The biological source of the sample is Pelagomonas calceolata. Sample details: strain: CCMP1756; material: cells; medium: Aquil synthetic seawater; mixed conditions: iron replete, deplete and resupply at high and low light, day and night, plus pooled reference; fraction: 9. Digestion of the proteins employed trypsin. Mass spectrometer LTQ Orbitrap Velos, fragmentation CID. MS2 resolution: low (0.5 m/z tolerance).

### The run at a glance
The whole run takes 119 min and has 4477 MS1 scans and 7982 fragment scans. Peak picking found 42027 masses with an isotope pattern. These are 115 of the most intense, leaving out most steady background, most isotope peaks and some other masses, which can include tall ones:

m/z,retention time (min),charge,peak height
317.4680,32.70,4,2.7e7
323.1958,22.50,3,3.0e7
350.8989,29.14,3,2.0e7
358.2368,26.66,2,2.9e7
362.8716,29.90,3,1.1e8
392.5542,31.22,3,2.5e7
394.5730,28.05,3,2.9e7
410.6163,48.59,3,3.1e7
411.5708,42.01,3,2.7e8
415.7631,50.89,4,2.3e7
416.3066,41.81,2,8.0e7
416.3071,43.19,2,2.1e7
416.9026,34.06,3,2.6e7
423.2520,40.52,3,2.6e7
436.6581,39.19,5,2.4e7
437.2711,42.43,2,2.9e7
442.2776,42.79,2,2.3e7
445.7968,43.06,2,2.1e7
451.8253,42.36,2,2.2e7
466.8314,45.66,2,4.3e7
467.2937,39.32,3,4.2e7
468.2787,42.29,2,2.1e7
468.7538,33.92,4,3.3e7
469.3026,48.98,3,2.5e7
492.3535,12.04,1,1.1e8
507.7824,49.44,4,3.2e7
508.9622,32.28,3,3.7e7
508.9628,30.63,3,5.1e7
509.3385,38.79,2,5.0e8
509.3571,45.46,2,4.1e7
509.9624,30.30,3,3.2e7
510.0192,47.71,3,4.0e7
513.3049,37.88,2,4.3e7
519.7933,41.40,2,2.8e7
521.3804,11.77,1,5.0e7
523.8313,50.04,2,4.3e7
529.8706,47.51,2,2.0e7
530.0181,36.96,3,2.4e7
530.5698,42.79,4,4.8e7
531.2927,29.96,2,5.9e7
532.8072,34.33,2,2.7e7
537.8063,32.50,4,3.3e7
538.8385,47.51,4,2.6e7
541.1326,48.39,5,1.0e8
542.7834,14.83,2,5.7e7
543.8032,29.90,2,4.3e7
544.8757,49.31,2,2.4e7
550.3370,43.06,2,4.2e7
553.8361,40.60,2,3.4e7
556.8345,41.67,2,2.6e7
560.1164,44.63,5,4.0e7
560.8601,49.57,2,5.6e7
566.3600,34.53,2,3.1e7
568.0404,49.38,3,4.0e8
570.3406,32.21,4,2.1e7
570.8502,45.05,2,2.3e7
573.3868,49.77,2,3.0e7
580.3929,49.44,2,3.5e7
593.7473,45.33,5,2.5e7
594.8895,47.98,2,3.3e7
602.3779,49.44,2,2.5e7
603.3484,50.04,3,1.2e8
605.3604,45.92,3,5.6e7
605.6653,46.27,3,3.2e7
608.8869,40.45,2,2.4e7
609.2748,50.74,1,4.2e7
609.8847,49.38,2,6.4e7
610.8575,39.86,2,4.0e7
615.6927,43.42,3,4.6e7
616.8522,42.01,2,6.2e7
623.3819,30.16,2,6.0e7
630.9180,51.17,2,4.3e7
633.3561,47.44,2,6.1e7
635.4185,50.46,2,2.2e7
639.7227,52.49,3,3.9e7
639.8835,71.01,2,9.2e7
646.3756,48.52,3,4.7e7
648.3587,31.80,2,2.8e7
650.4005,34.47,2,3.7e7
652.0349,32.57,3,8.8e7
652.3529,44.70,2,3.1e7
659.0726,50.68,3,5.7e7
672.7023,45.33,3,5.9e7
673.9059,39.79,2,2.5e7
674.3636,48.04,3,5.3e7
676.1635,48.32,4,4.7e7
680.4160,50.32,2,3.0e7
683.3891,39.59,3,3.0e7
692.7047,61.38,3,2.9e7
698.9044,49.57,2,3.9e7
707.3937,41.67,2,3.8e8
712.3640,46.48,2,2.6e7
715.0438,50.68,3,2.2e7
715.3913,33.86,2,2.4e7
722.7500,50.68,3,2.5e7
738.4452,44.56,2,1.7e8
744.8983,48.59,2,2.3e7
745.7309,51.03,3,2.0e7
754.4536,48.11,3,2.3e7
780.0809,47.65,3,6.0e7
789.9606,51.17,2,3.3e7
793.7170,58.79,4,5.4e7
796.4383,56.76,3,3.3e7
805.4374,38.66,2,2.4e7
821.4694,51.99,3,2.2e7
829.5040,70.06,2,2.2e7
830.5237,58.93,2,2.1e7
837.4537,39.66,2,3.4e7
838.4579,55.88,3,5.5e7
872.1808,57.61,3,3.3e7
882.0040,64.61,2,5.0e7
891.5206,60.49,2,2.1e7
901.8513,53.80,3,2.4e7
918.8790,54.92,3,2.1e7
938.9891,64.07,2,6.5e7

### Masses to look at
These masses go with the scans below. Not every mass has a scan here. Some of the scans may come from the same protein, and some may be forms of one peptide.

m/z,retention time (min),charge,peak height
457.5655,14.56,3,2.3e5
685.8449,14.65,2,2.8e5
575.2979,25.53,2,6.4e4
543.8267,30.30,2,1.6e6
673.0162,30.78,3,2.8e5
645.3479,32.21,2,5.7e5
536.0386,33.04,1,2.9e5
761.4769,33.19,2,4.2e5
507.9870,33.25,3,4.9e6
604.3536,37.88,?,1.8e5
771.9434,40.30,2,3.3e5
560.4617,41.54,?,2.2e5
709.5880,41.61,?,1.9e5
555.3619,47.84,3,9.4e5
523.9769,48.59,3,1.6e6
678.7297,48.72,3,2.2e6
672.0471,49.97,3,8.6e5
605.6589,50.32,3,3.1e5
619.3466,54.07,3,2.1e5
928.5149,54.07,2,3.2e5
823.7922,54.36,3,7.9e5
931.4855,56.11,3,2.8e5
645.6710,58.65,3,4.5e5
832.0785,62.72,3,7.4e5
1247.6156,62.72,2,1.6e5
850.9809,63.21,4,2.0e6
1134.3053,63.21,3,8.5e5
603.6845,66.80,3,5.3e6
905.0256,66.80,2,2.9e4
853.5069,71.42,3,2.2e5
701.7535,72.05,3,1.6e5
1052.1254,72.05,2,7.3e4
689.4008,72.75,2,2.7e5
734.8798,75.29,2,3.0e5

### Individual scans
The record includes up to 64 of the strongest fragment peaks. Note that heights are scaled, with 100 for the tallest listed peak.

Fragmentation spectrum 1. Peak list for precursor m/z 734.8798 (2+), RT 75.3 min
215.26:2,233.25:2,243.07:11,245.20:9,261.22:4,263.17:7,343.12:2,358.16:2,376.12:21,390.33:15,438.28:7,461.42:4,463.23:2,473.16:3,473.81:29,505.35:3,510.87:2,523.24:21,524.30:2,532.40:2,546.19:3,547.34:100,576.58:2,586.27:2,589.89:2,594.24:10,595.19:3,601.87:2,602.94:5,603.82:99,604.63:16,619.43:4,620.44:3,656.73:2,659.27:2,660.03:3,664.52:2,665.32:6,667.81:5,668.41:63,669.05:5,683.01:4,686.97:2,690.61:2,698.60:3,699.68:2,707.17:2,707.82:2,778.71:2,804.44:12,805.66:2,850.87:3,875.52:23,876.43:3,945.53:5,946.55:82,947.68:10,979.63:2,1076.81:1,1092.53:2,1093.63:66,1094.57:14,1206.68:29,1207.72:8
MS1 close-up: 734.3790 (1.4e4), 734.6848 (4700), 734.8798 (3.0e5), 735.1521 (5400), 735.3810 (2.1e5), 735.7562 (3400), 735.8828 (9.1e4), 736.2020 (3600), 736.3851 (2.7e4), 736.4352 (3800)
Proposed sequence: (tmt)-LFENAAAFLED
ID confidence: 99%
Close rivals: nothing close
Peaks accounted for: {"263.17": "y(2)", "343.12": "b(1)", "358.16": "y(3)-H2O", "376.12": "y(3)", "505.35": "y(4)-H2O", "523.24": "y(4)", "524.30": "y(4) M+1", "594.24": "y(5)", "595.19": "y(5) M+1", "619.43": "b(3)", "665.32": "y(6)", "804.44": "b(5)", "875.52": "b(6)", "876.43": "b(6) M+1", "946.55": "b(7)", "947.68": "b(7) M+1", "1093.63": "b(8)", "1094.57": "b(8) M+1", "1206.68": "b(9)", "1207.72": "b(9) M+1"}

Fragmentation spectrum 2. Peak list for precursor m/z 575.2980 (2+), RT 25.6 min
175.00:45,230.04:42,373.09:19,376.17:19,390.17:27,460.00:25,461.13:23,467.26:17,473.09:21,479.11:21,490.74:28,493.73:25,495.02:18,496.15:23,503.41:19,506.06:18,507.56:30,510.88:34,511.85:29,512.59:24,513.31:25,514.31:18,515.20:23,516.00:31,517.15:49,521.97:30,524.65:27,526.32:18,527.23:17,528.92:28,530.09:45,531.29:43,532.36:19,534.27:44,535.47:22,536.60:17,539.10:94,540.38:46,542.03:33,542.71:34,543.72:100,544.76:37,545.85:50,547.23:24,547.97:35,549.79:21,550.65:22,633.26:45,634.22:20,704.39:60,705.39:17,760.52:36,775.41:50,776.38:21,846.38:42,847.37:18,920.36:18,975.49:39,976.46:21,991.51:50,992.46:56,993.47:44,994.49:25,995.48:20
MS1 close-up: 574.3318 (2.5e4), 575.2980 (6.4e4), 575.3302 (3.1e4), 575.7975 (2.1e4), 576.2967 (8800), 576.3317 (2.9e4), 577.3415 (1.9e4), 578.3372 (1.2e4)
Proposed sequence: (tmt)-C(cam)GSVAAAER
ID confidence: 90%
Close rivals: nothing close
Peaks accounted for: {"175.00": "y(1)", "390.17": "b(1)", "517.15": "y(5)", "534.27": "b(3)", "633.26": "b(4)", "634.22": "b(4) M+1", "704.39": "b(5)", "705.39": "b(5) M+1", "760.52": "y(8)", "775.41": "b(6)", "776.38": "b(6) M+1", "846.38": "b(7)", "847.37": "b(7) M+1", "975.49": "b(8)", "976.46": "b(8) M+1"}

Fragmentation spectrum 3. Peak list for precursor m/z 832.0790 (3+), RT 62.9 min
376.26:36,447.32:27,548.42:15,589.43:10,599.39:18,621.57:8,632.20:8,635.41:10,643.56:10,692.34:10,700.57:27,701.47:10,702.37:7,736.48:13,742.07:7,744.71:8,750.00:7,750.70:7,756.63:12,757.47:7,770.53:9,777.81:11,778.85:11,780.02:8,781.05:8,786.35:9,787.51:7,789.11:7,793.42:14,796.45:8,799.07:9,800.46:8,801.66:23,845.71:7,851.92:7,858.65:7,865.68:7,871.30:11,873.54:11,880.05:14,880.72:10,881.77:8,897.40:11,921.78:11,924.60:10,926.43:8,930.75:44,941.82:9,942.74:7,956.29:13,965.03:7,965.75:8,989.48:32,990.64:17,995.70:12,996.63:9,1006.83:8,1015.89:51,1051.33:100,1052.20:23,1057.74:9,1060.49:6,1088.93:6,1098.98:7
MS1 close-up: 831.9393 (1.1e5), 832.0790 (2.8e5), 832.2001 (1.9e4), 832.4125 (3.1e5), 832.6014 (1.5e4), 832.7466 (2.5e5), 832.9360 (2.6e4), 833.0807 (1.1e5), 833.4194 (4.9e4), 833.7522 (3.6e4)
Proposed sequence: (tmt)-YSYTNMPWEDLETSTAK(tmt)
ID confidence: 99%
Close rivals: nothing close
Peaks accounted for: {"376.26": "y(1)", "447.32": "y(2)", "548.42": "y(3)", "635.41": "y(4)", "692.34": "b(9)-H2O 2+", "736.48": "y(5)", "750.00": "b(10)-H2O 2+", "880.05": "b(12) 2+", "926.43": "y(14) 2+", "930.75": "b(13) 2+", "965.03": "b(14)-H2O 2+", "989.48": "b(6)", "990.64": "b(6) M+1", "1051.33": "y(16) 2+ or b(16)-H2O 2+"}

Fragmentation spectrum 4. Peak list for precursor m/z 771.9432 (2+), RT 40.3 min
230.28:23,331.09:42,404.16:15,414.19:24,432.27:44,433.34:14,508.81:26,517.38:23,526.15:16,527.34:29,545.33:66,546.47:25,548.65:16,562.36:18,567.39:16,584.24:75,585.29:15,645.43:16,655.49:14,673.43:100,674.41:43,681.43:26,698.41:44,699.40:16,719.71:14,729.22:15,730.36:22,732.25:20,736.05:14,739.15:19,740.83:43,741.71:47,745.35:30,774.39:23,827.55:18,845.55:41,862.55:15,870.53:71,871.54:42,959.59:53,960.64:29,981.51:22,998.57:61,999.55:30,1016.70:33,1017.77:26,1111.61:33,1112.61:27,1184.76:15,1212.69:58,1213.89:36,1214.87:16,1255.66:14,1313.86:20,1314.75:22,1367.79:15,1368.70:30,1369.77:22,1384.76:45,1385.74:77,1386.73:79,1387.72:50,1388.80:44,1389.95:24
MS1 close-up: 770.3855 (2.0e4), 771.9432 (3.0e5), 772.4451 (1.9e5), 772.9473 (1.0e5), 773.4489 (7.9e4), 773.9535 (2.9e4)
Proposed sequence: (tmt)-TTLQTANGPAALR
ID confidence: 99%
Close rivals: nothing close
Peaks accounted for: {"331.09": "b(1)", "404.16": "a(2)", "414.19": "b(2)-H2O", "432.27": "b(2)", "433.34": "b(2) M+1", "517.38": "a(3)", "527.34": "y(5) or b(3)-H2O", "545.33": "b(3)", "546.47": "b(3) M+1", "567.39": "y(6)-NH3", "584.24": "y(6)", "585.29": "y(6) M+1", "645.43": "a(4)", "655.49": "b(4)-H2O", "673.43": "b(4)", "674.41": "b(4) M+1", "681.43": "y(7)-NH3", "698.41": "y(7)", "699.40": "y(7) M+1", "774.39": "b(5)", "827.55": "b(6)-H2O", "845.55": "b(6)", "870.53": "y(9)", "871.54": "y(9) M+1", "959.59": "b(7)", "960.64": "b(7) M+1", "981.51": "y(10)-NH3", "998.57": "y(10)", "999.55": "y(10) M+1", "1016.70": "b(8)", "1017.77": "b(8) M+1", "1111.61": "y(11)", "1112.61": "y(11) M+1", "1184.76": "b(10)", "1212.69": "y(12)", "1213.89": "y(12) M+1", "1255.66": "b(11)", "1368.70": "b(12)", "1369.77": "b(12) M+1"}

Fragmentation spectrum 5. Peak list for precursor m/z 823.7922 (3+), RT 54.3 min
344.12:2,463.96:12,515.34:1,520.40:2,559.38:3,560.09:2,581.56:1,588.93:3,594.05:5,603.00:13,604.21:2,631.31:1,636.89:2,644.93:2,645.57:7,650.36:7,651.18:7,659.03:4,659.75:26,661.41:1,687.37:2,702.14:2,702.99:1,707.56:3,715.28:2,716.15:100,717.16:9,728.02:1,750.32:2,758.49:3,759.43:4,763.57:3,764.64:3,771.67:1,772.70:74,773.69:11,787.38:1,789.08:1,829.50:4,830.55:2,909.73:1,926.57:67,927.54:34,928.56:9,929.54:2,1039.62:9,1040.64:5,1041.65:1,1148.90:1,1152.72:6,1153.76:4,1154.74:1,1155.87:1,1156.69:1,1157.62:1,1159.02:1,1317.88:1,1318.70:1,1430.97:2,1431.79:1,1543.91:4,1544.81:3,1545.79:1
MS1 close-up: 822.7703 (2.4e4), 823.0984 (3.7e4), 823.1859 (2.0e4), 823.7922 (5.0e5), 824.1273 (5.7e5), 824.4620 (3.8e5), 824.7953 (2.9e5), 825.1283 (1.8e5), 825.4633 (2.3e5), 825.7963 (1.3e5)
Proposed sequence: (tmt)-ERGDSQTNSILIPGGSIVQLR
ID confidence: 99%
Close rivals: nothing close
Peaks accounted for: {"463.96": "y(9) 2+", "559.38": "b(8) 2+", "603.00": "b(9) 2+", "650.36": "b(10)-H2O 2+", "659.75": "b(10) 2+", "687.37": "b(4)", "716.15": "b(11) 2+", "763.57": "b(12)-H2O 2+", "772.70": "b(12) 2+", "829.50": "y(8)", "830.55": "y(8) M+1", "926.57": "y(9)", "927.54": "y(9) M+1", "1039.62": "y(10)", "1040.64": "y(10) M+1", "1152.72": "y(11)", "1153.76": "y(11) M+1", "1543.91": "b(12)", "1544.81": "b(12) M+1"}

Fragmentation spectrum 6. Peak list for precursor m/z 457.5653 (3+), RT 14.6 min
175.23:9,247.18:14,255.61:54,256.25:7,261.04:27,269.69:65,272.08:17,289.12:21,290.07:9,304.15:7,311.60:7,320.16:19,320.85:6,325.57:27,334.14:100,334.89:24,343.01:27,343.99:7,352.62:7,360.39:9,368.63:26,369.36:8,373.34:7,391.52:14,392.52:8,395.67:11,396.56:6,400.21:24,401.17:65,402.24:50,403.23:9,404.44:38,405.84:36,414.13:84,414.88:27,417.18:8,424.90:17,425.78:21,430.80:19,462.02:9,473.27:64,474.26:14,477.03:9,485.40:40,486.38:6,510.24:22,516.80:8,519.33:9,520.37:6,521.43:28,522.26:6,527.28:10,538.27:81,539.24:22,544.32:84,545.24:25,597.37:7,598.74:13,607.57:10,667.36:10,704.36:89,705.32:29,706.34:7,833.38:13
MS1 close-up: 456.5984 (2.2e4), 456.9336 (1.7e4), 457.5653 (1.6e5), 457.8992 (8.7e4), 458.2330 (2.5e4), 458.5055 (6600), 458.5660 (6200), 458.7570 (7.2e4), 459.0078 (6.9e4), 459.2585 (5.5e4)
Proposed sequence: (tmt)-GNHEC(cam)AAINR
ID confidence: 99%
Close rivals: nothing close
Peaks accounted for: {"175.23": "y(1)", "269.69": "b(3) 2+", "272.08": "y(2)-NH3", "289.12": "y(2)", "334.14": "b(4) 2+", "352.62": "y(6) 2+", "373.34": "a(2)", "401.17": "b(2)", "402.24": "y(3)", "403.23": "y(3) M+1", "414.13": "b(5) 2+", "417.18": "y(7) 2+", "473.27": "y(4)", "474.26": "y(4) M+1", "485.40": "b(7) 2+", "510.24": "a(3)", "527.28": "y(5)-NH3", "538.27": "b(3)", "539.24": "b(3) M+1", "544.32": "y(5)", "545.24": "y(5) M+1", "598.74": "b(9) 2+", "667.36": "b(4)", "704.36": "y(6)", "705.32": "y(6) M+1", "833.38": "y(7)"}

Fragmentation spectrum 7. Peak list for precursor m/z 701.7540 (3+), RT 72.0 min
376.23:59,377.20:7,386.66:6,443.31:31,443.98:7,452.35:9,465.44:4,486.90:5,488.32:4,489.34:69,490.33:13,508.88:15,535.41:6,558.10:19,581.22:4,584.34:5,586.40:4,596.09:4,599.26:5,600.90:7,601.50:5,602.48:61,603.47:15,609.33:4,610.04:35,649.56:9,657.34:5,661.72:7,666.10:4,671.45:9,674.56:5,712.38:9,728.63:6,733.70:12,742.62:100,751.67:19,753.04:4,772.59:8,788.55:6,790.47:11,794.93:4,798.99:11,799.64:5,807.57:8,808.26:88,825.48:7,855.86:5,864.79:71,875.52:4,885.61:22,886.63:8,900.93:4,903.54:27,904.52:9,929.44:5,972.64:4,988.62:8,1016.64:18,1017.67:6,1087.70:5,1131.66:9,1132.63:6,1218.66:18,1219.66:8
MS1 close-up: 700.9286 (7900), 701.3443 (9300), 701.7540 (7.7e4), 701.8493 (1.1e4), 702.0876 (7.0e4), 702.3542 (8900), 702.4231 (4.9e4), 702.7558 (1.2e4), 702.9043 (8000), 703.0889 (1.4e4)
Proposed sequence: (tmt)-WSSVTILDSPSVLLK(tmt)
ID confidence: 99%
Close rivals: nothing close
Peaks accounted for: {"376.23": "y(1)", "377.20": "y(1) M+1", "443.31": "y(6) 2+", "452.35": "b(6) 2+", "486.90": "y(7) 2+", "489.34": "y(2)", "490.33": "y(2) M+1", "508.88": "b(7) 2+", "602.48": "y(3)", "603.47": "y(3) M+1", "610.04": "b(9) 2+", "649.56": "b(10)-H2O 2+", "671.45": "b(4)-H2O", "742.62": "b(12)-H2O 2+", "751.67": "b(12) 2+", "788.55": "y(5)", "790.47": "b(5)", "798.99": "b(13)-H2O 2+", "808.26": "b(13) 2+", "864.79": "b(14) 2+", "875.52": "a(6)", "885.61": "y(6)", "886.63": "y(6) M+1", "903.54": "b(6)", "904.52": "b(6) M+1", "972.64": "y(7)", "1016.64": "b(7)", "1017.67": "b(7) M+1", "1087.70": "y(8)", "1131.66": "b(8)", "1132.63": "b(8) M+1", "1218.66": "b(9)", "1219.66": "b(9) M+1"}

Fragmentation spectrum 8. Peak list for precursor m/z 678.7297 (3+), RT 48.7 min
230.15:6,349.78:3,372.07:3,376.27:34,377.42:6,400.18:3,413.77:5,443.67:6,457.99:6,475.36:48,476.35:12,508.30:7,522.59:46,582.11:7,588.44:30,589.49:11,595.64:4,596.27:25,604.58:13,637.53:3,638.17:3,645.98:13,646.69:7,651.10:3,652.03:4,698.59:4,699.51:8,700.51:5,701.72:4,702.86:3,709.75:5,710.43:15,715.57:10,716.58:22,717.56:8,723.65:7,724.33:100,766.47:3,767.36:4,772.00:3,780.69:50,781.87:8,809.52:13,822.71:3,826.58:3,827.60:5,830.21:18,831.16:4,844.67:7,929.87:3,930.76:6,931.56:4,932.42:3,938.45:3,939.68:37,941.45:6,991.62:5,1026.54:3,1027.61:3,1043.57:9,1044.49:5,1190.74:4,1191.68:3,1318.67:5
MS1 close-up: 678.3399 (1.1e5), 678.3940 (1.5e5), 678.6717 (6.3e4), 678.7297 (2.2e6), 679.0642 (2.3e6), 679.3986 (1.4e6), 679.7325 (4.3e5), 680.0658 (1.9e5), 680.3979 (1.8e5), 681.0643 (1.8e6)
Proposed sequence: (tmt)-VREQTAEFQQLVK(tmt)
ID confidence: 99%
Close rivals: nothing close
Peaks accounted for: {"376.27": "y(1)", "377.42": "y(1) M+1", "457.99": "b(6) 2+", "475.36": "y(2)", "476.35": "y(2) M+1", "522.59": "b(7) 2+", "588.44": "y(3)", "589.49": "y(3) M+1", "596.27": "y(8) 2+ or b(8) 2+", "698.59": "y(4)-H2O", "699.51": "y(4)-NH3", "716.58": "y(4)", "717.56": "y(4) M+1", "724.33": "b(10) 2+", "780.69": "b(11) 2+", "827.60": "y(5)-NH3", "830.21": "b(12) 2+", "991.62": "y(6)", "1026.54": "b(7)-NH3", "1043.57": "b(7)", "1044.49": "b(7) M+1", "1190.74": "b(8)", "1318.67": "b(9)"}

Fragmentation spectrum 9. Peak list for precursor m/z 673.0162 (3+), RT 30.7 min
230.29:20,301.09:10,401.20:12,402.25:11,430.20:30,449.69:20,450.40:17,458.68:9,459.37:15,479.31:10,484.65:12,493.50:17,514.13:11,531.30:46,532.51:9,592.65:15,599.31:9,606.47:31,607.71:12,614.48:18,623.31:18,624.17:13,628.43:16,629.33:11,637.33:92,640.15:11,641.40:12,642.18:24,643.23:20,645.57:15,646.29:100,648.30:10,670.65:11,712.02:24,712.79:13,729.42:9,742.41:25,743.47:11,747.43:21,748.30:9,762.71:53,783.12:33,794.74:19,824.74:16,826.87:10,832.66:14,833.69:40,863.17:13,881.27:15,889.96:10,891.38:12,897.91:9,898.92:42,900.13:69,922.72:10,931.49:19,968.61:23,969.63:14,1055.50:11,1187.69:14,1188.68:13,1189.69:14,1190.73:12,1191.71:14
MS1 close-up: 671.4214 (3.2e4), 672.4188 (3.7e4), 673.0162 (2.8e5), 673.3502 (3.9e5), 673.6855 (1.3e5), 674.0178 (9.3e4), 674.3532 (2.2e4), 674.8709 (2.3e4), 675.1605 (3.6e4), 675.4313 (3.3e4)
Proposed sequence: (tmt)-AETPNRSPEQM(ox)AATLR
ID confidence: 98%
Close rivals: nothing close
Peaks accounted for: {"430.20": "b(2)", "493.50": "b(7) 2+", "531.30": "y(5) or b(3)", "606.47": "b(9) 2+", "628.43": "b(4)", "670.65": "b(10) 2+", "742.41": "b(5)", "743.47": "b(5) M+1", "794.74": "y(14) 2+"}

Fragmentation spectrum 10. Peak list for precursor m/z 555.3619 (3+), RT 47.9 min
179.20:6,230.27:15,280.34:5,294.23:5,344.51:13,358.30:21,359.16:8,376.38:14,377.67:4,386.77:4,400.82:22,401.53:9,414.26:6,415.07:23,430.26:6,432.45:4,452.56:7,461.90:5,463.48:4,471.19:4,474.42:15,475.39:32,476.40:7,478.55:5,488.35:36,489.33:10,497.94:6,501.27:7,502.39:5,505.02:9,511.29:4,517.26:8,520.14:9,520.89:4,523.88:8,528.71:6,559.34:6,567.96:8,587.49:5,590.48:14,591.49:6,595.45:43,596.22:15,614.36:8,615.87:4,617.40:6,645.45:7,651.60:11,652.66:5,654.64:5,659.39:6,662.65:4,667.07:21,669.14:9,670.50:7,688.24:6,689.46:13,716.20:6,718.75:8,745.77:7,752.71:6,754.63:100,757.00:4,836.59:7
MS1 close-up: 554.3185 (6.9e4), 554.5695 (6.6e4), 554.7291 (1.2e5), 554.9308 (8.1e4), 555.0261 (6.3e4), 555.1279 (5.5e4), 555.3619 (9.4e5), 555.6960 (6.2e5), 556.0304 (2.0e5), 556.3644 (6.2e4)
Proposed sequence: (tmt)-K(tmt)QIFVDVK(tmt)
ID confidence: 99%
Close rivals: nothing close
Peaks accounted for: {"358.30": "y(1)-H2O or b(2) 2+", "376.38": "y(1)", "415.07": "b(3) 2+", "475.39": "y(2)", "476.40": "y(2) M+1", "488.35": "b(4) 2+", "587.49": "b(1)", "590.48": "y(3)", "591.49": "y(3) M+1", "595.45": "b(6) 2+", "689.46": "y(4)", "836.59": "y(5)"}

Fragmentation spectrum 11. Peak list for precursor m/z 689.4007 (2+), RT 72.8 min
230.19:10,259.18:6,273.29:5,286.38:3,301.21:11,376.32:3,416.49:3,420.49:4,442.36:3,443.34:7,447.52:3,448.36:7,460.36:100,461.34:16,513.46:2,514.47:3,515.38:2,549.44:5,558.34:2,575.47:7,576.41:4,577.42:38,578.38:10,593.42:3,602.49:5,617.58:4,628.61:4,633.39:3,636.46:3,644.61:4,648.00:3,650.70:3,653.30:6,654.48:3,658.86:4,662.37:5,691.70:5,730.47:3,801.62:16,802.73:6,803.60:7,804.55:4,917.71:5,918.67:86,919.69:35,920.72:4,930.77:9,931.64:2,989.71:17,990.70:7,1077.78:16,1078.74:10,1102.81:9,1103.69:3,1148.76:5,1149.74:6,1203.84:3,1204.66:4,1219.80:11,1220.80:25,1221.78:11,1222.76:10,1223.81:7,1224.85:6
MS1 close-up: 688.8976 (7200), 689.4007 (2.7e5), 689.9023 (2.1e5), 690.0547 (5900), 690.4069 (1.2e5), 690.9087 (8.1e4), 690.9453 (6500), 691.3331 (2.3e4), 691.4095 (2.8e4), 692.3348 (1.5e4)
Proposed sequence: (tmt)-AFELLDALTR
ID confidence: 99%
Close rivals: nothing close
Peaks accounted for: {"259.18": "y(2)-NH3", "273.29": "a(1)", "301.21": "b(1)", "420.49": "a(2)", "442.36": "y(4)-H2O", "443.34": "y(4)-NH3", "448.36": "b(2)", "460.36": "y(4)", "461.34": "y(4) M+1", "549.44": "a(3)", "558.34": "y(5)-NH3", "575.47": "y(5)", "577.42": "b(3)", "578.38": "b(3) M+1", "801.62": "y(7)", "802.73": "y(7) M+1", "803.60": "b(5)", "804.55": "b(5) M+1", "918.67": "b(6)", "919.69": "b(6) M+1", "930.77": "y(8)", "931.64": "y(8) M+1", "989.71": "b(7)", "990.70": "b(7) M+1", "1077.78": "y(9)", "1078.74": "y(9) M+1", "1102.81": "b(8)", "1103.69": "b(8) M+1", "1203.84": "b(9)"}

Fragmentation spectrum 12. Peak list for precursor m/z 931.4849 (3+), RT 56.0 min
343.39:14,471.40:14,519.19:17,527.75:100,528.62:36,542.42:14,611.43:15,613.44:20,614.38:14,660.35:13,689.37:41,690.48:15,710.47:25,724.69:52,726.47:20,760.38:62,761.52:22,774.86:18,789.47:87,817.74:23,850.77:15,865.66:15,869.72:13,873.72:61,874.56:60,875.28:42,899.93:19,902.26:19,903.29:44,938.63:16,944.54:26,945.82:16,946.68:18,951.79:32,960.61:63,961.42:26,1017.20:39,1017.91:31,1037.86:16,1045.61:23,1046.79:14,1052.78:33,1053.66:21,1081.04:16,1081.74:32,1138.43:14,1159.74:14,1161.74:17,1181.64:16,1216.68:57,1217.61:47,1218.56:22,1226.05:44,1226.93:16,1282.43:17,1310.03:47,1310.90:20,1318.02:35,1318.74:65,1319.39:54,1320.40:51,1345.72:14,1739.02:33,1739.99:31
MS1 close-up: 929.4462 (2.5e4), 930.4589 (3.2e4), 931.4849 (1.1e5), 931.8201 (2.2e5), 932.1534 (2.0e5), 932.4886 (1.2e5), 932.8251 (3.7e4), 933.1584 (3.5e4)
Proposed sequence: (tmt)-LQAALRGDYTEEGNTALAGLSAGER
ID confidence: 99%
Close rivals: nothing close
Peaks accounted for: {"343.39": "b(1)", "471.40": "b(2)", "519.19": "y(5)", "527.75": "b(8) 2+", "542.42": "b(3)", "613.44": "b(4)", "660.35": "b(10) 2+", "689.37": "y(7)", "690.48": "y(7) M+1", "724.69": "b(11) 2+", "726.47": "b(5)", "760.38": "y(8)", "761.52": "y(8) M+1", "774.86": "y(23) 3+", "817.74": "b(13) 2+ or y(24) 3+", "865.66": "b(14)-H2O 2+ or b(6)-NH3", "944.54": "y(10)", "960.61": "b(16) 2+", "1017.20": "b(17) 2+", "1045.61": "y(11)", "1046.79": "y(11) M+1", "1052.78": "b(18) 2+", "1081.04": "b(19) 2+", "1159.74": "y(12)", "1161.74": "y(23) 2+", "1216.68": "y(13) or b(22) 2+", "1226.05": "y(24) 2+", "1310.03": "b(24) 2+", "1318.74": "b(10)", "1345.72": "y(14)"}

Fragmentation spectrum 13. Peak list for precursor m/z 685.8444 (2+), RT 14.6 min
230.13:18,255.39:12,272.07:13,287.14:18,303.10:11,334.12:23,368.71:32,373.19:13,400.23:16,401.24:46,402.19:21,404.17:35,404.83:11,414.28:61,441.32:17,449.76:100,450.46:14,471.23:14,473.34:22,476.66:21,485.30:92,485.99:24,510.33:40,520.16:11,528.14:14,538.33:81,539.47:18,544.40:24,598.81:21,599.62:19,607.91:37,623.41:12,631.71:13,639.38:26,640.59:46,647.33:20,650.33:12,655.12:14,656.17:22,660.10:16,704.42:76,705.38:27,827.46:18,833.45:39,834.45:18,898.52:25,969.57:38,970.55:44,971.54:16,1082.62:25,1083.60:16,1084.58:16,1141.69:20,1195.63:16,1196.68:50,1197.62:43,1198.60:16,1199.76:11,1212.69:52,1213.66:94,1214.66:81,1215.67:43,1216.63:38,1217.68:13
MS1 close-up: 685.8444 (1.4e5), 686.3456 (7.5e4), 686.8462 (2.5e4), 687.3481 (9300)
Same neutral mass as scan 6, at another charge and at about the same time. The peaks in common include that scan's b(2), b(3), b(5) 2+, y(4), y(5), y(6) and y(7).
Proposed sequence: (tmt)-GNHEC(cam)AAINR
ID confidence: 99%
Close rivals: nothing close
Peaks accounted for: {"287.14": "b(1)", "401.24": "b(2)", "414.28": "b(5) 2+", "449.76": "b(6) 2+", "473.34": "y(4)", "485.99": "y(8) 2+", "510.33": "a(3)", "538.33": "b(3)", "539.47": "b(3) M+1", "544.40": "y(5)", "639.38": "a(4)", "650.33": "b(4)-NH3", "704.42": "y(6)", "705.38": "y(6) M+1", "827.46": "b(5)", "833.45": "y(7)", "834.45": "y(7) M+1", "898.52": "b(6)", "969.57": "b(7)", "970.55": "y(8)", "971.54": "y(8) M+1", "1082.62": "b(8)", "1083.60": "b(8) M+1", "1084.58": "y(9)", "1196.68": "b(9)", "1197.62": "b(9) M+1"}

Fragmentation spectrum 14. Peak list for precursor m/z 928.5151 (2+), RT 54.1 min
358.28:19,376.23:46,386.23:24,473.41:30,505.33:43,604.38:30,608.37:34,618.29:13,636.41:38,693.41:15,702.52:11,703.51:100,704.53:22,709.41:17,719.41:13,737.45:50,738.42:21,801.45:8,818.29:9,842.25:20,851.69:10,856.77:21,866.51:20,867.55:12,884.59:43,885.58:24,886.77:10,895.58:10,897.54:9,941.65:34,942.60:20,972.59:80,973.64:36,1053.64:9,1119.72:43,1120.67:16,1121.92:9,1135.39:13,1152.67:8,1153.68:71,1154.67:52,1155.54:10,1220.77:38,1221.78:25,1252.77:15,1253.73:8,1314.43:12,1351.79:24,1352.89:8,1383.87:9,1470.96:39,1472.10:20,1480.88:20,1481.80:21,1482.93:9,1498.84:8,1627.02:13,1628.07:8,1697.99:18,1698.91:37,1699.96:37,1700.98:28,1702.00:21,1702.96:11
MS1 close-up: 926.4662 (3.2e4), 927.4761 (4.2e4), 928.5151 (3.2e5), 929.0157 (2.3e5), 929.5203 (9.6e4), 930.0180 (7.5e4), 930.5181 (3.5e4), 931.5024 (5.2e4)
Proposed sequence: (tmt)-GVSYTFGPDVVEK(tmt)
ID confidence: 99%
Close rivals: nothing close
Peaks accounted for: {"358.28": "a(2) or y(1)-H2O", "376.23": "y(1)", "386.23": "b(2)", "473.41": "b(3)", "505.33": "y(2)", "604.38": "y(3)", "636.41": "b(4)", "703.51": "y(4)", "704.53": "y(4) M+1", "709.41": "a(5)", "719.41": "b(5)-H2O", "737.45": "b(5)", "738.42": "b(5) M+1", "801.45": "y(5)-NH3", "866.51": "b(6)-H2O", "867.55": "b(6)-H2O M+1", "884.59": "b(6)", "885.58": "b(6) M+1", "897.54": "y(6)-H2O", "941.65": "b(7)", "942.60": "b(7) M+1", "972.59": "y(7)", "973.64": "y(7) M+1", "1119.72": "y(8)", "1120.67": "y(8) M+1", "1153.68": "b(9)", "1154.67": "b(9) M+1", "1220.77": "y(9)", "1221.78": "y(9) M+1", "1252.77": "b(10)", "1253.73": "b(10) M+1", "1351.79": "b(11)", "1352.89": "b(11) M+1", "1383.87": "y(10)", "1470.96": "y(11)", "1472.10": "y(11) M+1", "1480.88": "b(12)", "1481.80": "b(12) M+1"}

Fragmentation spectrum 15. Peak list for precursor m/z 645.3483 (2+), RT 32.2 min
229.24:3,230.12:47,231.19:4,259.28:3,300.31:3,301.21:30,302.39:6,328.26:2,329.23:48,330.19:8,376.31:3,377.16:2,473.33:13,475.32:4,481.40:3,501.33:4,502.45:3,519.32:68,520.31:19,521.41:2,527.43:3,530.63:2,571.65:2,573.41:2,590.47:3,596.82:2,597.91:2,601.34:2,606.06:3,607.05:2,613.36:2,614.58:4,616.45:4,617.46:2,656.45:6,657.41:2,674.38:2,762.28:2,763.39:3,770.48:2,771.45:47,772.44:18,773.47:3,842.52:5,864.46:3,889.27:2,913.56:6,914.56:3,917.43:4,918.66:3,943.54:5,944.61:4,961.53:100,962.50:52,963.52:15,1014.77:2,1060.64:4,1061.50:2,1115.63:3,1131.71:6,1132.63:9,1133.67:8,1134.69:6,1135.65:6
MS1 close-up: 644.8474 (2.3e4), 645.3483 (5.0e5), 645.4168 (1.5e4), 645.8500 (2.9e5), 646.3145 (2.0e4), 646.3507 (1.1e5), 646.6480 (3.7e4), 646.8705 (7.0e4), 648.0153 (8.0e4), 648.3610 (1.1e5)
Proposed sequence: (tmt)-VPTEDAATTR
ID confidence: 99%
Close rivals: nothing close
Peaks accounted for: {"259.28": "y(2)-NH3", "301.21": "a(1)", "329.23": "b(1)", "501.33": "y(5)-H2O", "519.32": "y(5)", "520.31": "y(5) M+1", "527.43": "b(3)", "616.45": "y(6)-H2O", "656.45": "b(4)", "657.41": "b(4) M+1", "763.39": "y(7)", "771.45": "b(5)", "772.44": "b(5) M+1", "842.52": "b(6)", "864.46": "y(8)", "913.56": "b(7)", "914.56": "b(7) M+1", "943.54": "y(9)-H2O", "944.61": "y(9)-H2O M+1", "961.53": "y(9)", "962.50": "y(9) M+1", "1115.63": "b(9)"}

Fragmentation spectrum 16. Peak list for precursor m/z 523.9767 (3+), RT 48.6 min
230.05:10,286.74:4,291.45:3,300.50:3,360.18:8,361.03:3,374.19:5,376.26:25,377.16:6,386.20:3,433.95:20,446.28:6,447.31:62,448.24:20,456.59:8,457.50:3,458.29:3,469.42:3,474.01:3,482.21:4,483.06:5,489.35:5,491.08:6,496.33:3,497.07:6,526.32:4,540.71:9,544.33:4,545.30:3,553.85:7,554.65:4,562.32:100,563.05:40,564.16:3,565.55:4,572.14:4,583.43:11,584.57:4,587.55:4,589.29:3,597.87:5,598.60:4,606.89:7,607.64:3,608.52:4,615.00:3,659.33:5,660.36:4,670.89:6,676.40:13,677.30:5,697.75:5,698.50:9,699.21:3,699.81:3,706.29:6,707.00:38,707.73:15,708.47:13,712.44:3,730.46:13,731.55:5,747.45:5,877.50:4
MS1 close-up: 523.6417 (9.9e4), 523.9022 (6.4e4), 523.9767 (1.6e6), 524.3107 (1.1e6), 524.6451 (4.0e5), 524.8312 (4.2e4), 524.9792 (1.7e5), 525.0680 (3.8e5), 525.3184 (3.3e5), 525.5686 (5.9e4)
Proposed sequence: (tmt)-RITFFNDAK(tmt)
ID confidence: 99%
Close rivals: nothing close
Peaks accounted for: {"376.26": "y(1)", "377.16": "y(1) M+1", "386.20": "b(1)", "447.31": "y(2)", "448.24": "y(2) M+1", "544.33": "y(3)-H2O", "562.32": "y(3)", "583.43": "b(3)-NH3", "584.57": "b(3)-NH3 M+1", "676.40": "y(4)", "677.30": "y(4) M+1", "730.46": "b(4)-NH3", "731.55": "b(4)-NH3 M+1", "747.45": "b(4)"}

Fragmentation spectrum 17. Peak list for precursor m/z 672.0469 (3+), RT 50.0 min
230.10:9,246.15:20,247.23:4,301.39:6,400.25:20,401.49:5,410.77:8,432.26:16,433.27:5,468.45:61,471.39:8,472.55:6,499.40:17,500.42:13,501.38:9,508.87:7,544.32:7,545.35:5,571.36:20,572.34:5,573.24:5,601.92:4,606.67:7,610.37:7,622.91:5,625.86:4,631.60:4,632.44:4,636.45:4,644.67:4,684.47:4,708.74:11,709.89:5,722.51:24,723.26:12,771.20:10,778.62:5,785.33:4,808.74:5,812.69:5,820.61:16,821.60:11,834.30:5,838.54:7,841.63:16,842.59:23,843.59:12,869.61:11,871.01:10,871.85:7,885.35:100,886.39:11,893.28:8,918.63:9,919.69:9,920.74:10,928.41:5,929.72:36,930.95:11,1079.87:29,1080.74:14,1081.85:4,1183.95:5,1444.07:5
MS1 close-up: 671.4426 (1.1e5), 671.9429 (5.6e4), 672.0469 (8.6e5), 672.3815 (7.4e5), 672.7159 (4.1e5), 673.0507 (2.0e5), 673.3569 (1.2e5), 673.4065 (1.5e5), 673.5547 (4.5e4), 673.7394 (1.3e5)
Proposed sequence: (tmt)-AVTYRDPLGQLPVEAR
ID confidence: 99%
Close rivals: nothing close
Peaks accounted for: {"246.15": "y(2)", "301.39": "b(1)", "400.25": "b(2)", "410.77": "b(5) 2+", "468.45": "b(6) 2+", "571.36": "y(5)", "572.34": "y(5) M+1", "601.92": "b(9) 2+", "636.45": "a(4)", "684.47": "y(6)", "722.51": "b(11) 2+", "771.20": "b(12) 2+", "812.69": "y(7)", "820.61": "b(5) or b(13) 2+", "869.61": "y(8)", "885.35": "b(14) 2+", "918.63": "b(6)-NH3", "920.74": "b(15) 2+", "1079.87": "y(10)", "1080.74": "y(10) M+1", "1444.07": "b(11)"}

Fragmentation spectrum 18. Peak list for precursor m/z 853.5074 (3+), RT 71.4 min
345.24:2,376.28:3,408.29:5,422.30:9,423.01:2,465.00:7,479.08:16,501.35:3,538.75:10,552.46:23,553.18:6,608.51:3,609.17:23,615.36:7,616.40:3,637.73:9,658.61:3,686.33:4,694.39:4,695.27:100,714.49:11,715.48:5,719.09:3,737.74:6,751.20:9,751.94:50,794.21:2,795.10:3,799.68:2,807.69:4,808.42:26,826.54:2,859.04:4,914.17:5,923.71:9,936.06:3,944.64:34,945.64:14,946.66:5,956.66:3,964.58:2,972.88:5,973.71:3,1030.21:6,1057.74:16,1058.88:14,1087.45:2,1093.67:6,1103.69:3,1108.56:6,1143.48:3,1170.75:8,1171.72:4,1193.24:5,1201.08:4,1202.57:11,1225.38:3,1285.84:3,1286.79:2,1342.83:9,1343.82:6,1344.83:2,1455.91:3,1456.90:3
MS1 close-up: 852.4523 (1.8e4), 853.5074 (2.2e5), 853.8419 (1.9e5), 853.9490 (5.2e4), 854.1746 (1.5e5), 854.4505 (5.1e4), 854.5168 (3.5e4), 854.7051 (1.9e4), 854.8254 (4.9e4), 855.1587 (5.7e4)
Proposed sequence: (tmt)-K(tmt)AGQLFLGDLITEVNGVAVR
ID confidence: 99%
Close rivals: nothing close
Peaks accounted for: {"345.24": "y(3)", "422.30": "y(8) 2+ or b(4) 2+", "479.08": "b(5) 2+", "501.35": "y(5)", "552.46": "b(6) 2+", "609.17": "b(7) 2+", "615.36": "y(6)", "616.40": "y(6) M+1", "637.73": "b(8) 2+", "658.61": "b(2)", "695.27": "b(9) 2+", "714.49": "y(7)", "751.94": "b(10) 2+", "808.42": "b(11) 2+", "944.64": "y(9)", "945.64": "y(9) M+1", "956.66": "b(5)", "972.88": "b(14) 2+", "1057.74": "y(10)", "1103.69": "b(6)", "1143.48": "b(18) 2+", "1170.75": "y(11)", "1171.72": "y(11) M+1", "1285.84": "y(12)", "1286.79": "y(12) M+1", "1342.83": "y(13)", "1343.82": "y(13) M+1", "1455.91": "y(14)", "1456.90": "y(14) M+1"}

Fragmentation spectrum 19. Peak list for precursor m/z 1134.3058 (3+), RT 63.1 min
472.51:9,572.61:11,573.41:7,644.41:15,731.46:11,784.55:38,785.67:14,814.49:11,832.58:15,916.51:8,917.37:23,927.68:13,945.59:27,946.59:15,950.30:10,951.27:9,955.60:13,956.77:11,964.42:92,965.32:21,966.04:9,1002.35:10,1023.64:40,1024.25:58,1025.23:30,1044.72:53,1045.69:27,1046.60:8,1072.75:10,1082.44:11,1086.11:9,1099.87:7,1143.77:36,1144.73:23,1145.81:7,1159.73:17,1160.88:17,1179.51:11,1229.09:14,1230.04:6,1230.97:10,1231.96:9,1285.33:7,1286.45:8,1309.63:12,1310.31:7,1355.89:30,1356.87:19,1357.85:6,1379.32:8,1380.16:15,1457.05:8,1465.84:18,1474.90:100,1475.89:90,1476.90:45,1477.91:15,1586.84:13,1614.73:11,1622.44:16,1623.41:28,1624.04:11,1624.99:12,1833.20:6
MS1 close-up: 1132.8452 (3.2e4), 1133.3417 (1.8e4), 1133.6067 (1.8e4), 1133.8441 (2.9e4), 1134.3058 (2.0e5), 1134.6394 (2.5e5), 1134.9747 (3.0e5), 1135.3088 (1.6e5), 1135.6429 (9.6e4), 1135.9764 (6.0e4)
Proposed sequence: (tmt)-GGQTASTIVVPDTLK(tmt)PFAGFGNPTIVAQR
ID confidence: 99%
Close rivals: nothing close
Peaks accounted for: {"472.51": "b(3)", "572.61": "b(10) 2+", "573.41": "b(4)", "644.41": "b(5)", "731.46": "b(6)", "784.55": "y(7)", "814.49": "b(7)-H2O", "832.58": "b(7)", "916.51": "y(15) 2+", "927.68": "b(8)-H2O", "945.59": "b(8)", "946.59": "b(8) M+1", "955.60": "y(9)", "964.42": "b(15) 2+", "1023.64": "y(17) 2+", "1044.72": "b(9)", "1045.69": "b(9) M+1", "1086.11": "b(17) 2+", "1143.77": "b(10)", "1144.73": "b(10) M+1", "1159.73": "y(11)", "1179.51": "y(20) 2+", "1229.09": "y(21) 2+", "1285.33": "y(22) 2+", "1309.63": "b(22) 2+", "1355.89": "b(12)", "1356.87": "b(12) M+1", "1379.32": "y(24) 2+", "1474.90": "y(14)", "1475.89": "y(14) M+1"}

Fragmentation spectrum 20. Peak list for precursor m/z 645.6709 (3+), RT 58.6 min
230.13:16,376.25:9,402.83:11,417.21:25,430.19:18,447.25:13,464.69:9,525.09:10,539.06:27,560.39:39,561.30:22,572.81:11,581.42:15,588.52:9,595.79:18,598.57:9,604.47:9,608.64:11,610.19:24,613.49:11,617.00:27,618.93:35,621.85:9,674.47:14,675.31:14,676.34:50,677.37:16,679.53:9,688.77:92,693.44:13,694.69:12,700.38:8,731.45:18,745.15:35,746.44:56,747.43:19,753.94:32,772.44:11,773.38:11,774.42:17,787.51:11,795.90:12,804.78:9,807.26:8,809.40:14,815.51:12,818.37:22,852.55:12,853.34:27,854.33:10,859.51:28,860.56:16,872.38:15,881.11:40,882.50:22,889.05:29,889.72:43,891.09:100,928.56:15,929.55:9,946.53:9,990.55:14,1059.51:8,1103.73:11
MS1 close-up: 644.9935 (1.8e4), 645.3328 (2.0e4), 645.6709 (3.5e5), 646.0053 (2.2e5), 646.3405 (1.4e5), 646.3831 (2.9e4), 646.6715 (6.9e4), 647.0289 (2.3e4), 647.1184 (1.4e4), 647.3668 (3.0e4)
Proposed sequence: (tmt)-AEMDRLMLGELTNGR
ID confidence: 99%
Close rivals: nothing close
Peaks accounted for: {"447.25": "y(4)", "539.06": "b(7) 2+", "560.39": "y(5)", "676.34": "b(4)", "677.37": "b(4) M+1", "688.77": "b(10) 2+", "745.15": "b(11) 2+", "746.44": "y(7)", "747.43": "y(7) M+1", "795.90": "b(12) 2+", "852.55": "b(13) 2+", "859.51": "y(8)", "860.56": "y(8) M+1", "881.11": "b(14) 2+", "990.55": "y(9)", "1103.73": "y(10)"}

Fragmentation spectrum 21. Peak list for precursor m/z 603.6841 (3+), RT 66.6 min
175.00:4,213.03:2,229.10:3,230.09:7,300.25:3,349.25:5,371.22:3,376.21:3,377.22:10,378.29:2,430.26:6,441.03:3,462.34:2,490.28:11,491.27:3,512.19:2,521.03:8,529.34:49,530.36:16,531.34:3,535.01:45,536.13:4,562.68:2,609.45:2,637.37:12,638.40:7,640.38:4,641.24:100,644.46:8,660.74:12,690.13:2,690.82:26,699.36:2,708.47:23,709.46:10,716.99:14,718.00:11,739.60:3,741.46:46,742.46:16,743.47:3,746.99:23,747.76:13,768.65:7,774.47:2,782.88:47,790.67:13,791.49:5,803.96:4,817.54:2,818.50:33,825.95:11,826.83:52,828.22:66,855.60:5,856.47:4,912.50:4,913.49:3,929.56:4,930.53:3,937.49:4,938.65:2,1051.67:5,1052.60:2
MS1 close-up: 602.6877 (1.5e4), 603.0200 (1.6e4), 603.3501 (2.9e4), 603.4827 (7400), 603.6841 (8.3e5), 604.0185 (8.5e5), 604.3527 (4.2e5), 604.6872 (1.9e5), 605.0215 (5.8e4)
Proposed sequence: (tmt)-FLFAFGRPDVLAAR
ID confidence: 99%
Close rivals: nothing close
Peaks accounted for: {"229.10": "y(2)-NH3", "349.25": "a(1)", "371.22": "y(7) 2+", "377.22": "b(1)", "378.29": "b(1) M+1", "430.26": "y(4)", "462.34": "a(2)", "490.28": "b(2)", "491.27": "b(2) M+1", "529.34": "y(5)", "530.36": "y(5) M+1", "535.01": "b(7) 2+", "609.45": "a(3)", "637.37": "b(3)", "641.24": "b(9) 2+", "644.46": "y(6)", "660.74": "y(12) 2+", "690.82": "b(10) 2+", "708.47": "b(4)", "709.46": "b(4) M+1", "716.99": "y(13) 2+", "741.46": "y(7)", "742.46": "y(7) M+1", "746.99": "b(11) 2+", "782.88": "b(12) 2+", "855.60": "b(5)", "912.50": "b(6)", "913.49": "b(6) M+1", "937.49": "y(9)-NH3", "938.65": "y(9)-NH3 M+1"}

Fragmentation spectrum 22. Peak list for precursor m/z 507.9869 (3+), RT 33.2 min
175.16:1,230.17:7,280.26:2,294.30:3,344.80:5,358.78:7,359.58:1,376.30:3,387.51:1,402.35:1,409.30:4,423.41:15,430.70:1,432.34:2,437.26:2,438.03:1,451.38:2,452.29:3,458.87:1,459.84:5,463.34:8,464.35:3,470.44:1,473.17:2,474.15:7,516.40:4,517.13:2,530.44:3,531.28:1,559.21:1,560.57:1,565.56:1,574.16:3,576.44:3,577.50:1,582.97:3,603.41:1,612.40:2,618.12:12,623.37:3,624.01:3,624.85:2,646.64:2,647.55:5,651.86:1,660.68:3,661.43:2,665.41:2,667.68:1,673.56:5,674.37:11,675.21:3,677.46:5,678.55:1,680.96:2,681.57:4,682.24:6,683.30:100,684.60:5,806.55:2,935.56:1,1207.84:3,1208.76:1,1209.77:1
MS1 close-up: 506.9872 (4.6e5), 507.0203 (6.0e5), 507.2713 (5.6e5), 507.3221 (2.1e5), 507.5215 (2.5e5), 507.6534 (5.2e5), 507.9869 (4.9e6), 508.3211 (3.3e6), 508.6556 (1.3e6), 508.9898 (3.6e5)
Proposed sequence: (tmt)-K(tmt)EETLSK(tmt)
ID confidence: 99%
Close rivals: nothing close
Peaks accounted for: {"294.30": "b(1) 2+", "358.78": "b(2) 2+", "376.30": "y(1)", "423.41": "b(3) 2+", "463.34": "y(2)", "464.35": "y(2) M+1", "474.15": "b(4) 2+", "530.44": "b(5) 2+", "574.16": "b(6) 2+", "576.44": "y(3)", "577.50": "y(3) M+1", "677.46": "y(4)", "678.55": "y(4) M+1", "806.55": "y(5)"}

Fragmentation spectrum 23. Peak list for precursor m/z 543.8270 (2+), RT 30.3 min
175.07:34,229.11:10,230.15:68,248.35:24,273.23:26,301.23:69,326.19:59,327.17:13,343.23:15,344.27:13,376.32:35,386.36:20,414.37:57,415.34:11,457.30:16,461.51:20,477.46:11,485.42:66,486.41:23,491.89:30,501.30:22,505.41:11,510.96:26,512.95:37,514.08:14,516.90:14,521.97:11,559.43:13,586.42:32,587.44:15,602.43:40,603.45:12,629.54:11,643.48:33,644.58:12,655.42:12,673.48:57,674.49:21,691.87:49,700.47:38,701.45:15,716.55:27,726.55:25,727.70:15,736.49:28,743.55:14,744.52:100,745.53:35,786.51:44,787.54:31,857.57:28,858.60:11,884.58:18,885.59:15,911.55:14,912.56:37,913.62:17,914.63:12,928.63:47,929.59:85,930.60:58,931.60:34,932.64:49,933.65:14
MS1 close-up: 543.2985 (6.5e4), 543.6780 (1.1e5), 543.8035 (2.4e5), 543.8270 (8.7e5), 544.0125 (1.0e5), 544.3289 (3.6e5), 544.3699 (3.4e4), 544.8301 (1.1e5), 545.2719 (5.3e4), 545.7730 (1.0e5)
Proposed sequence: (tmt)-ALATGTPAR
ID confidence: 99%
Close rivals: nothing close
Peaks accounted for: {"175.07": "y(1)", "273.23": "a(1)", "301.23": "b(1)", "343.23": "y(3)", "386.36": "a(2)", "414.37": "b(2)", "415.34": "b(2) M+1", "485.42": "b(3)", "486.41": "b(3) M+1", "501.30": "y(5)", "586.42": "b(4)", "587.44": "b(4) M+1", "602.43": "y(6)", "603.45": "y(6) M+1", "643.48": "b(5)", "644.58": "b(5) M+1", "655.42": "y(7)-H2O", "673.48": "y(7)", "674.49": "y(7) M+1", "716.55": "a(6)", "726.55": "b(6)-H2O", "727.70": "b(6)-H2O M+1", "744.52": "b(6)", "745.53": "b(6) M+1", "786.51": "y(8)", "884.58": "a(8)", "912.56": "b(8)", "913.62": "b(8) M+1"}

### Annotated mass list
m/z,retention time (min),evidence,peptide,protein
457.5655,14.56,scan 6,(tmt)-GNHEC(cam)AAINR,Serine/threonine-protein phosphatase (A0A8J2STF0)
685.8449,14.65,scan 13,(tmt)-GNHEC(cam)AAINR,Serine/threonine-protein phosphatase (A0A8J2STF0)
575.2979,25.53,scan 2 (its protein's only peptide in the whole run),(tmt)-C(cam)GSVAAAER,Uncharacterized protein (A0A7S3ZSX8) (rests on one peptide)
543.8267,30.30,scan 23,(tmt)-ALATGTPAR,phosphoribosylformylglycinamidine synthase (A0A8J2S7E3)
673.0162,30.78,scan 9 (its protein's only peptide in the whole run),(tmt)-AETPNRSPEQM(ox)AATLR,Uncharacterized protein (A0A8J2SNN2) (rests on one peptide)
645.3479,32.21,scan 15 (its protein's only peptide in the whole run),(tmt)-VPTEDAATTR,Transmembrane protein (A0A8J2SGJ0) (rests on one peptide)
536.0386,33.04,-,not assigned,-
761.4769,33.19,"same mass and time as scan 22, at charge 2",(tmt)-K(tmt)EETLSK(tmt),Uncharacterized protein (A0A8J2S7S2)
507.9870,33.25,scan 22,(tmt)-K(tmt)EETLSK(tmt),Uncharacterized protein (A0A8J2S7S2)
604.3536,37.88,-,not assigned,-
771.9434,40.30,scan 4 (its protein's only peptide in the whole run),(tmt)-TTLQTANGPAALR,Mitochondrial carrier protein (A0A8J2WQG1) (rests on one peptide)
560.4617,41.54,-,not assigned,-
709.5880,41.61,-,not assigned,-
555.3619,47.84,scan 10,(tmt)-K(tmt)QIFVDVK(tmt),RRM domain-containing protein (A0A7S4E431)
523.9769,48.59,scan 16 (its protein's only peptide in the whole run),(tmt)-RITFFNDAK(tmt),Peptidase S9 prolyl oligopeptidase catalytic domain-containing protein (A0A8J2SXA5) (rests on one peptide)
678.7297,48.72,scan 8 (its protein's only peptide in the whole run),(tmt)-VREQTAEFQQLVK(tmt),Uncharacterized protein (A0A8J2SKX6) (rests on one peptide)
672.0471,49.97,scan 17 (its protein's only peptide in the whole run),(tmt)-AVTYRDPLGQLPVEAR,Microbial-type PARG catalytic domain-containing protein (A0A8J2X1Y3) (rests on one peptide)
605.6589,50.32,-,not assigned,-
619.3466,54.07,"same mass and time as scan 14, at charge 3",(tmt)-GVSYTFGPDVVEK(tmt),Serine/threonine-protein phosphatase (A0A8J2STF0)
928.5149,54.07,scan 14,(tmt)-GVSYTFGPDVVEK(tmt),Serine/threonine-protein phosphatase (A0A8J2STF0)
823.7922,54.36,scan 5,(tmt)-ERGDSQTNSILIPGGSIVQLR,RRM domain-containing protein (A0A7S4E431)
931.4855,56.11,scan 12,(tmt)-LQAALRGDYTEEGNTALAGLSAGER,PDZ domain-containing protein (A0A7S4A587)
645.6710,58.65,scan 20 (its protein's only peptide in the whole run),(tmt)-AEMDRLMLGELTNGR,Uncharacterized protein (A0A7S4A0Y6) (rests on one peptide)
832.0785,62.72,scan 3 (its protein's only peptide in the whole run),(tmt)-YSYTNMPWEDLETSTAK(tmt),Uncharacterized protein (A0A7S3ZZJ0) (rests on one peptide)
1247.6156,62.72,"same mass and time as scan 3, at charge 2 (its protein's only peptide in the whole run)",(tmt)-YSYTNMPWEDLETSTAK(tmt),Uncharacterized protein (A0A7S3ZZJ0) (rests on one peptide)
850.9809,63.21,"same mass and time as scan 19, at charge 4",(tmt)-GGQTASTIVVPDTLK(tmt)PFAGFGNPTIVAQR,Uncharacterized protein (A0A8J2S7S2)
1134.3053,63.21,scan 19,(tmt)-GGQTASTIVVPDTLK(tmt)PFAGFGNPTIVAQR,Uncharacterized protein (A0A8J2S7S2)
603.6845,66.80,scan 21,(tmt)-FLFAFGRPDVLAAR,Uncharacterized protein (A0A8J2S7S2)
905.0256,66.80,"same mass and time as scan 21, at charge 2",(tmt)-FLFAFGRPDVLAAR,Uncharacterized protein (A0A8J2S7S2)
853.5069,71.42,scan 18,(tmt)-K(tmt)AGQLFLGDLITEVNGVAVR,PDZ domain-containing protein (A0A7S4A587)
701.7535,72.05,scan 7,(tmt)-WSSVTILDSPSVLLK(tmt),phosphoribosylformylglycinamidine synthase (A0A8J2S7E3)
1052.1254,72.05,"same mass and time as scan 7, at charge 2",(tmt)-WSSVTILDSPSVLLK(tmt),phosphoribosylformylglycinamidine synthase (A0A8J2S7E3)
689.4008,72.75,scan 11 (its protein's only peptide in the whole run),(tmt)-AFELLDALTR,Uncharacterized protein (A0A7S3ZQE7) (rests on one peptide)
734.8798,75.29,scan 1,(tmt)-LFENAAAFLED,phosphoribosylformylglycinamidine synthase (A0A8J2S7E3)

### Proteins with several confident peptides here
- Scans 1, 7 and 23: 3 peptides of phosphoribosylformylglycinamidine synthase (PECAL_1P09510, A0A8J2S7E3). These scans cover residues 25-33, 1205-1219 and 1325-1335 of its 1335 residues.
- Scans 5 and 10: 2 peptides of RRM domain-containing protein (PCAL00307_LOCUS4241, A0A7S4E431). These scans cover residues 98-105 and 117-137 of its 345 residues.
- Scans 6, 13 and 14: 2 peptides of Serine/threonine-protein phosphatase (PECAL_4P16630, A0A8J2STF0). These scans cover residues 140-149 and 239-251 of its 351 residues.
- Scans 12 and 18: 2 peptides of PDZ domain-containing protein (PCAL00307_LOCUS19572, A0A7S4A587). These scans cover residues 83-107 and 376-395 of its 440 residues.
- Scans 19, 21 and 22: 3 peptides of Uncharacterized protein (PECAL_1P12210, A0A8J2S7S2). These scans cover residues 37-65, 73-79 and 87-100 of its 197 residues.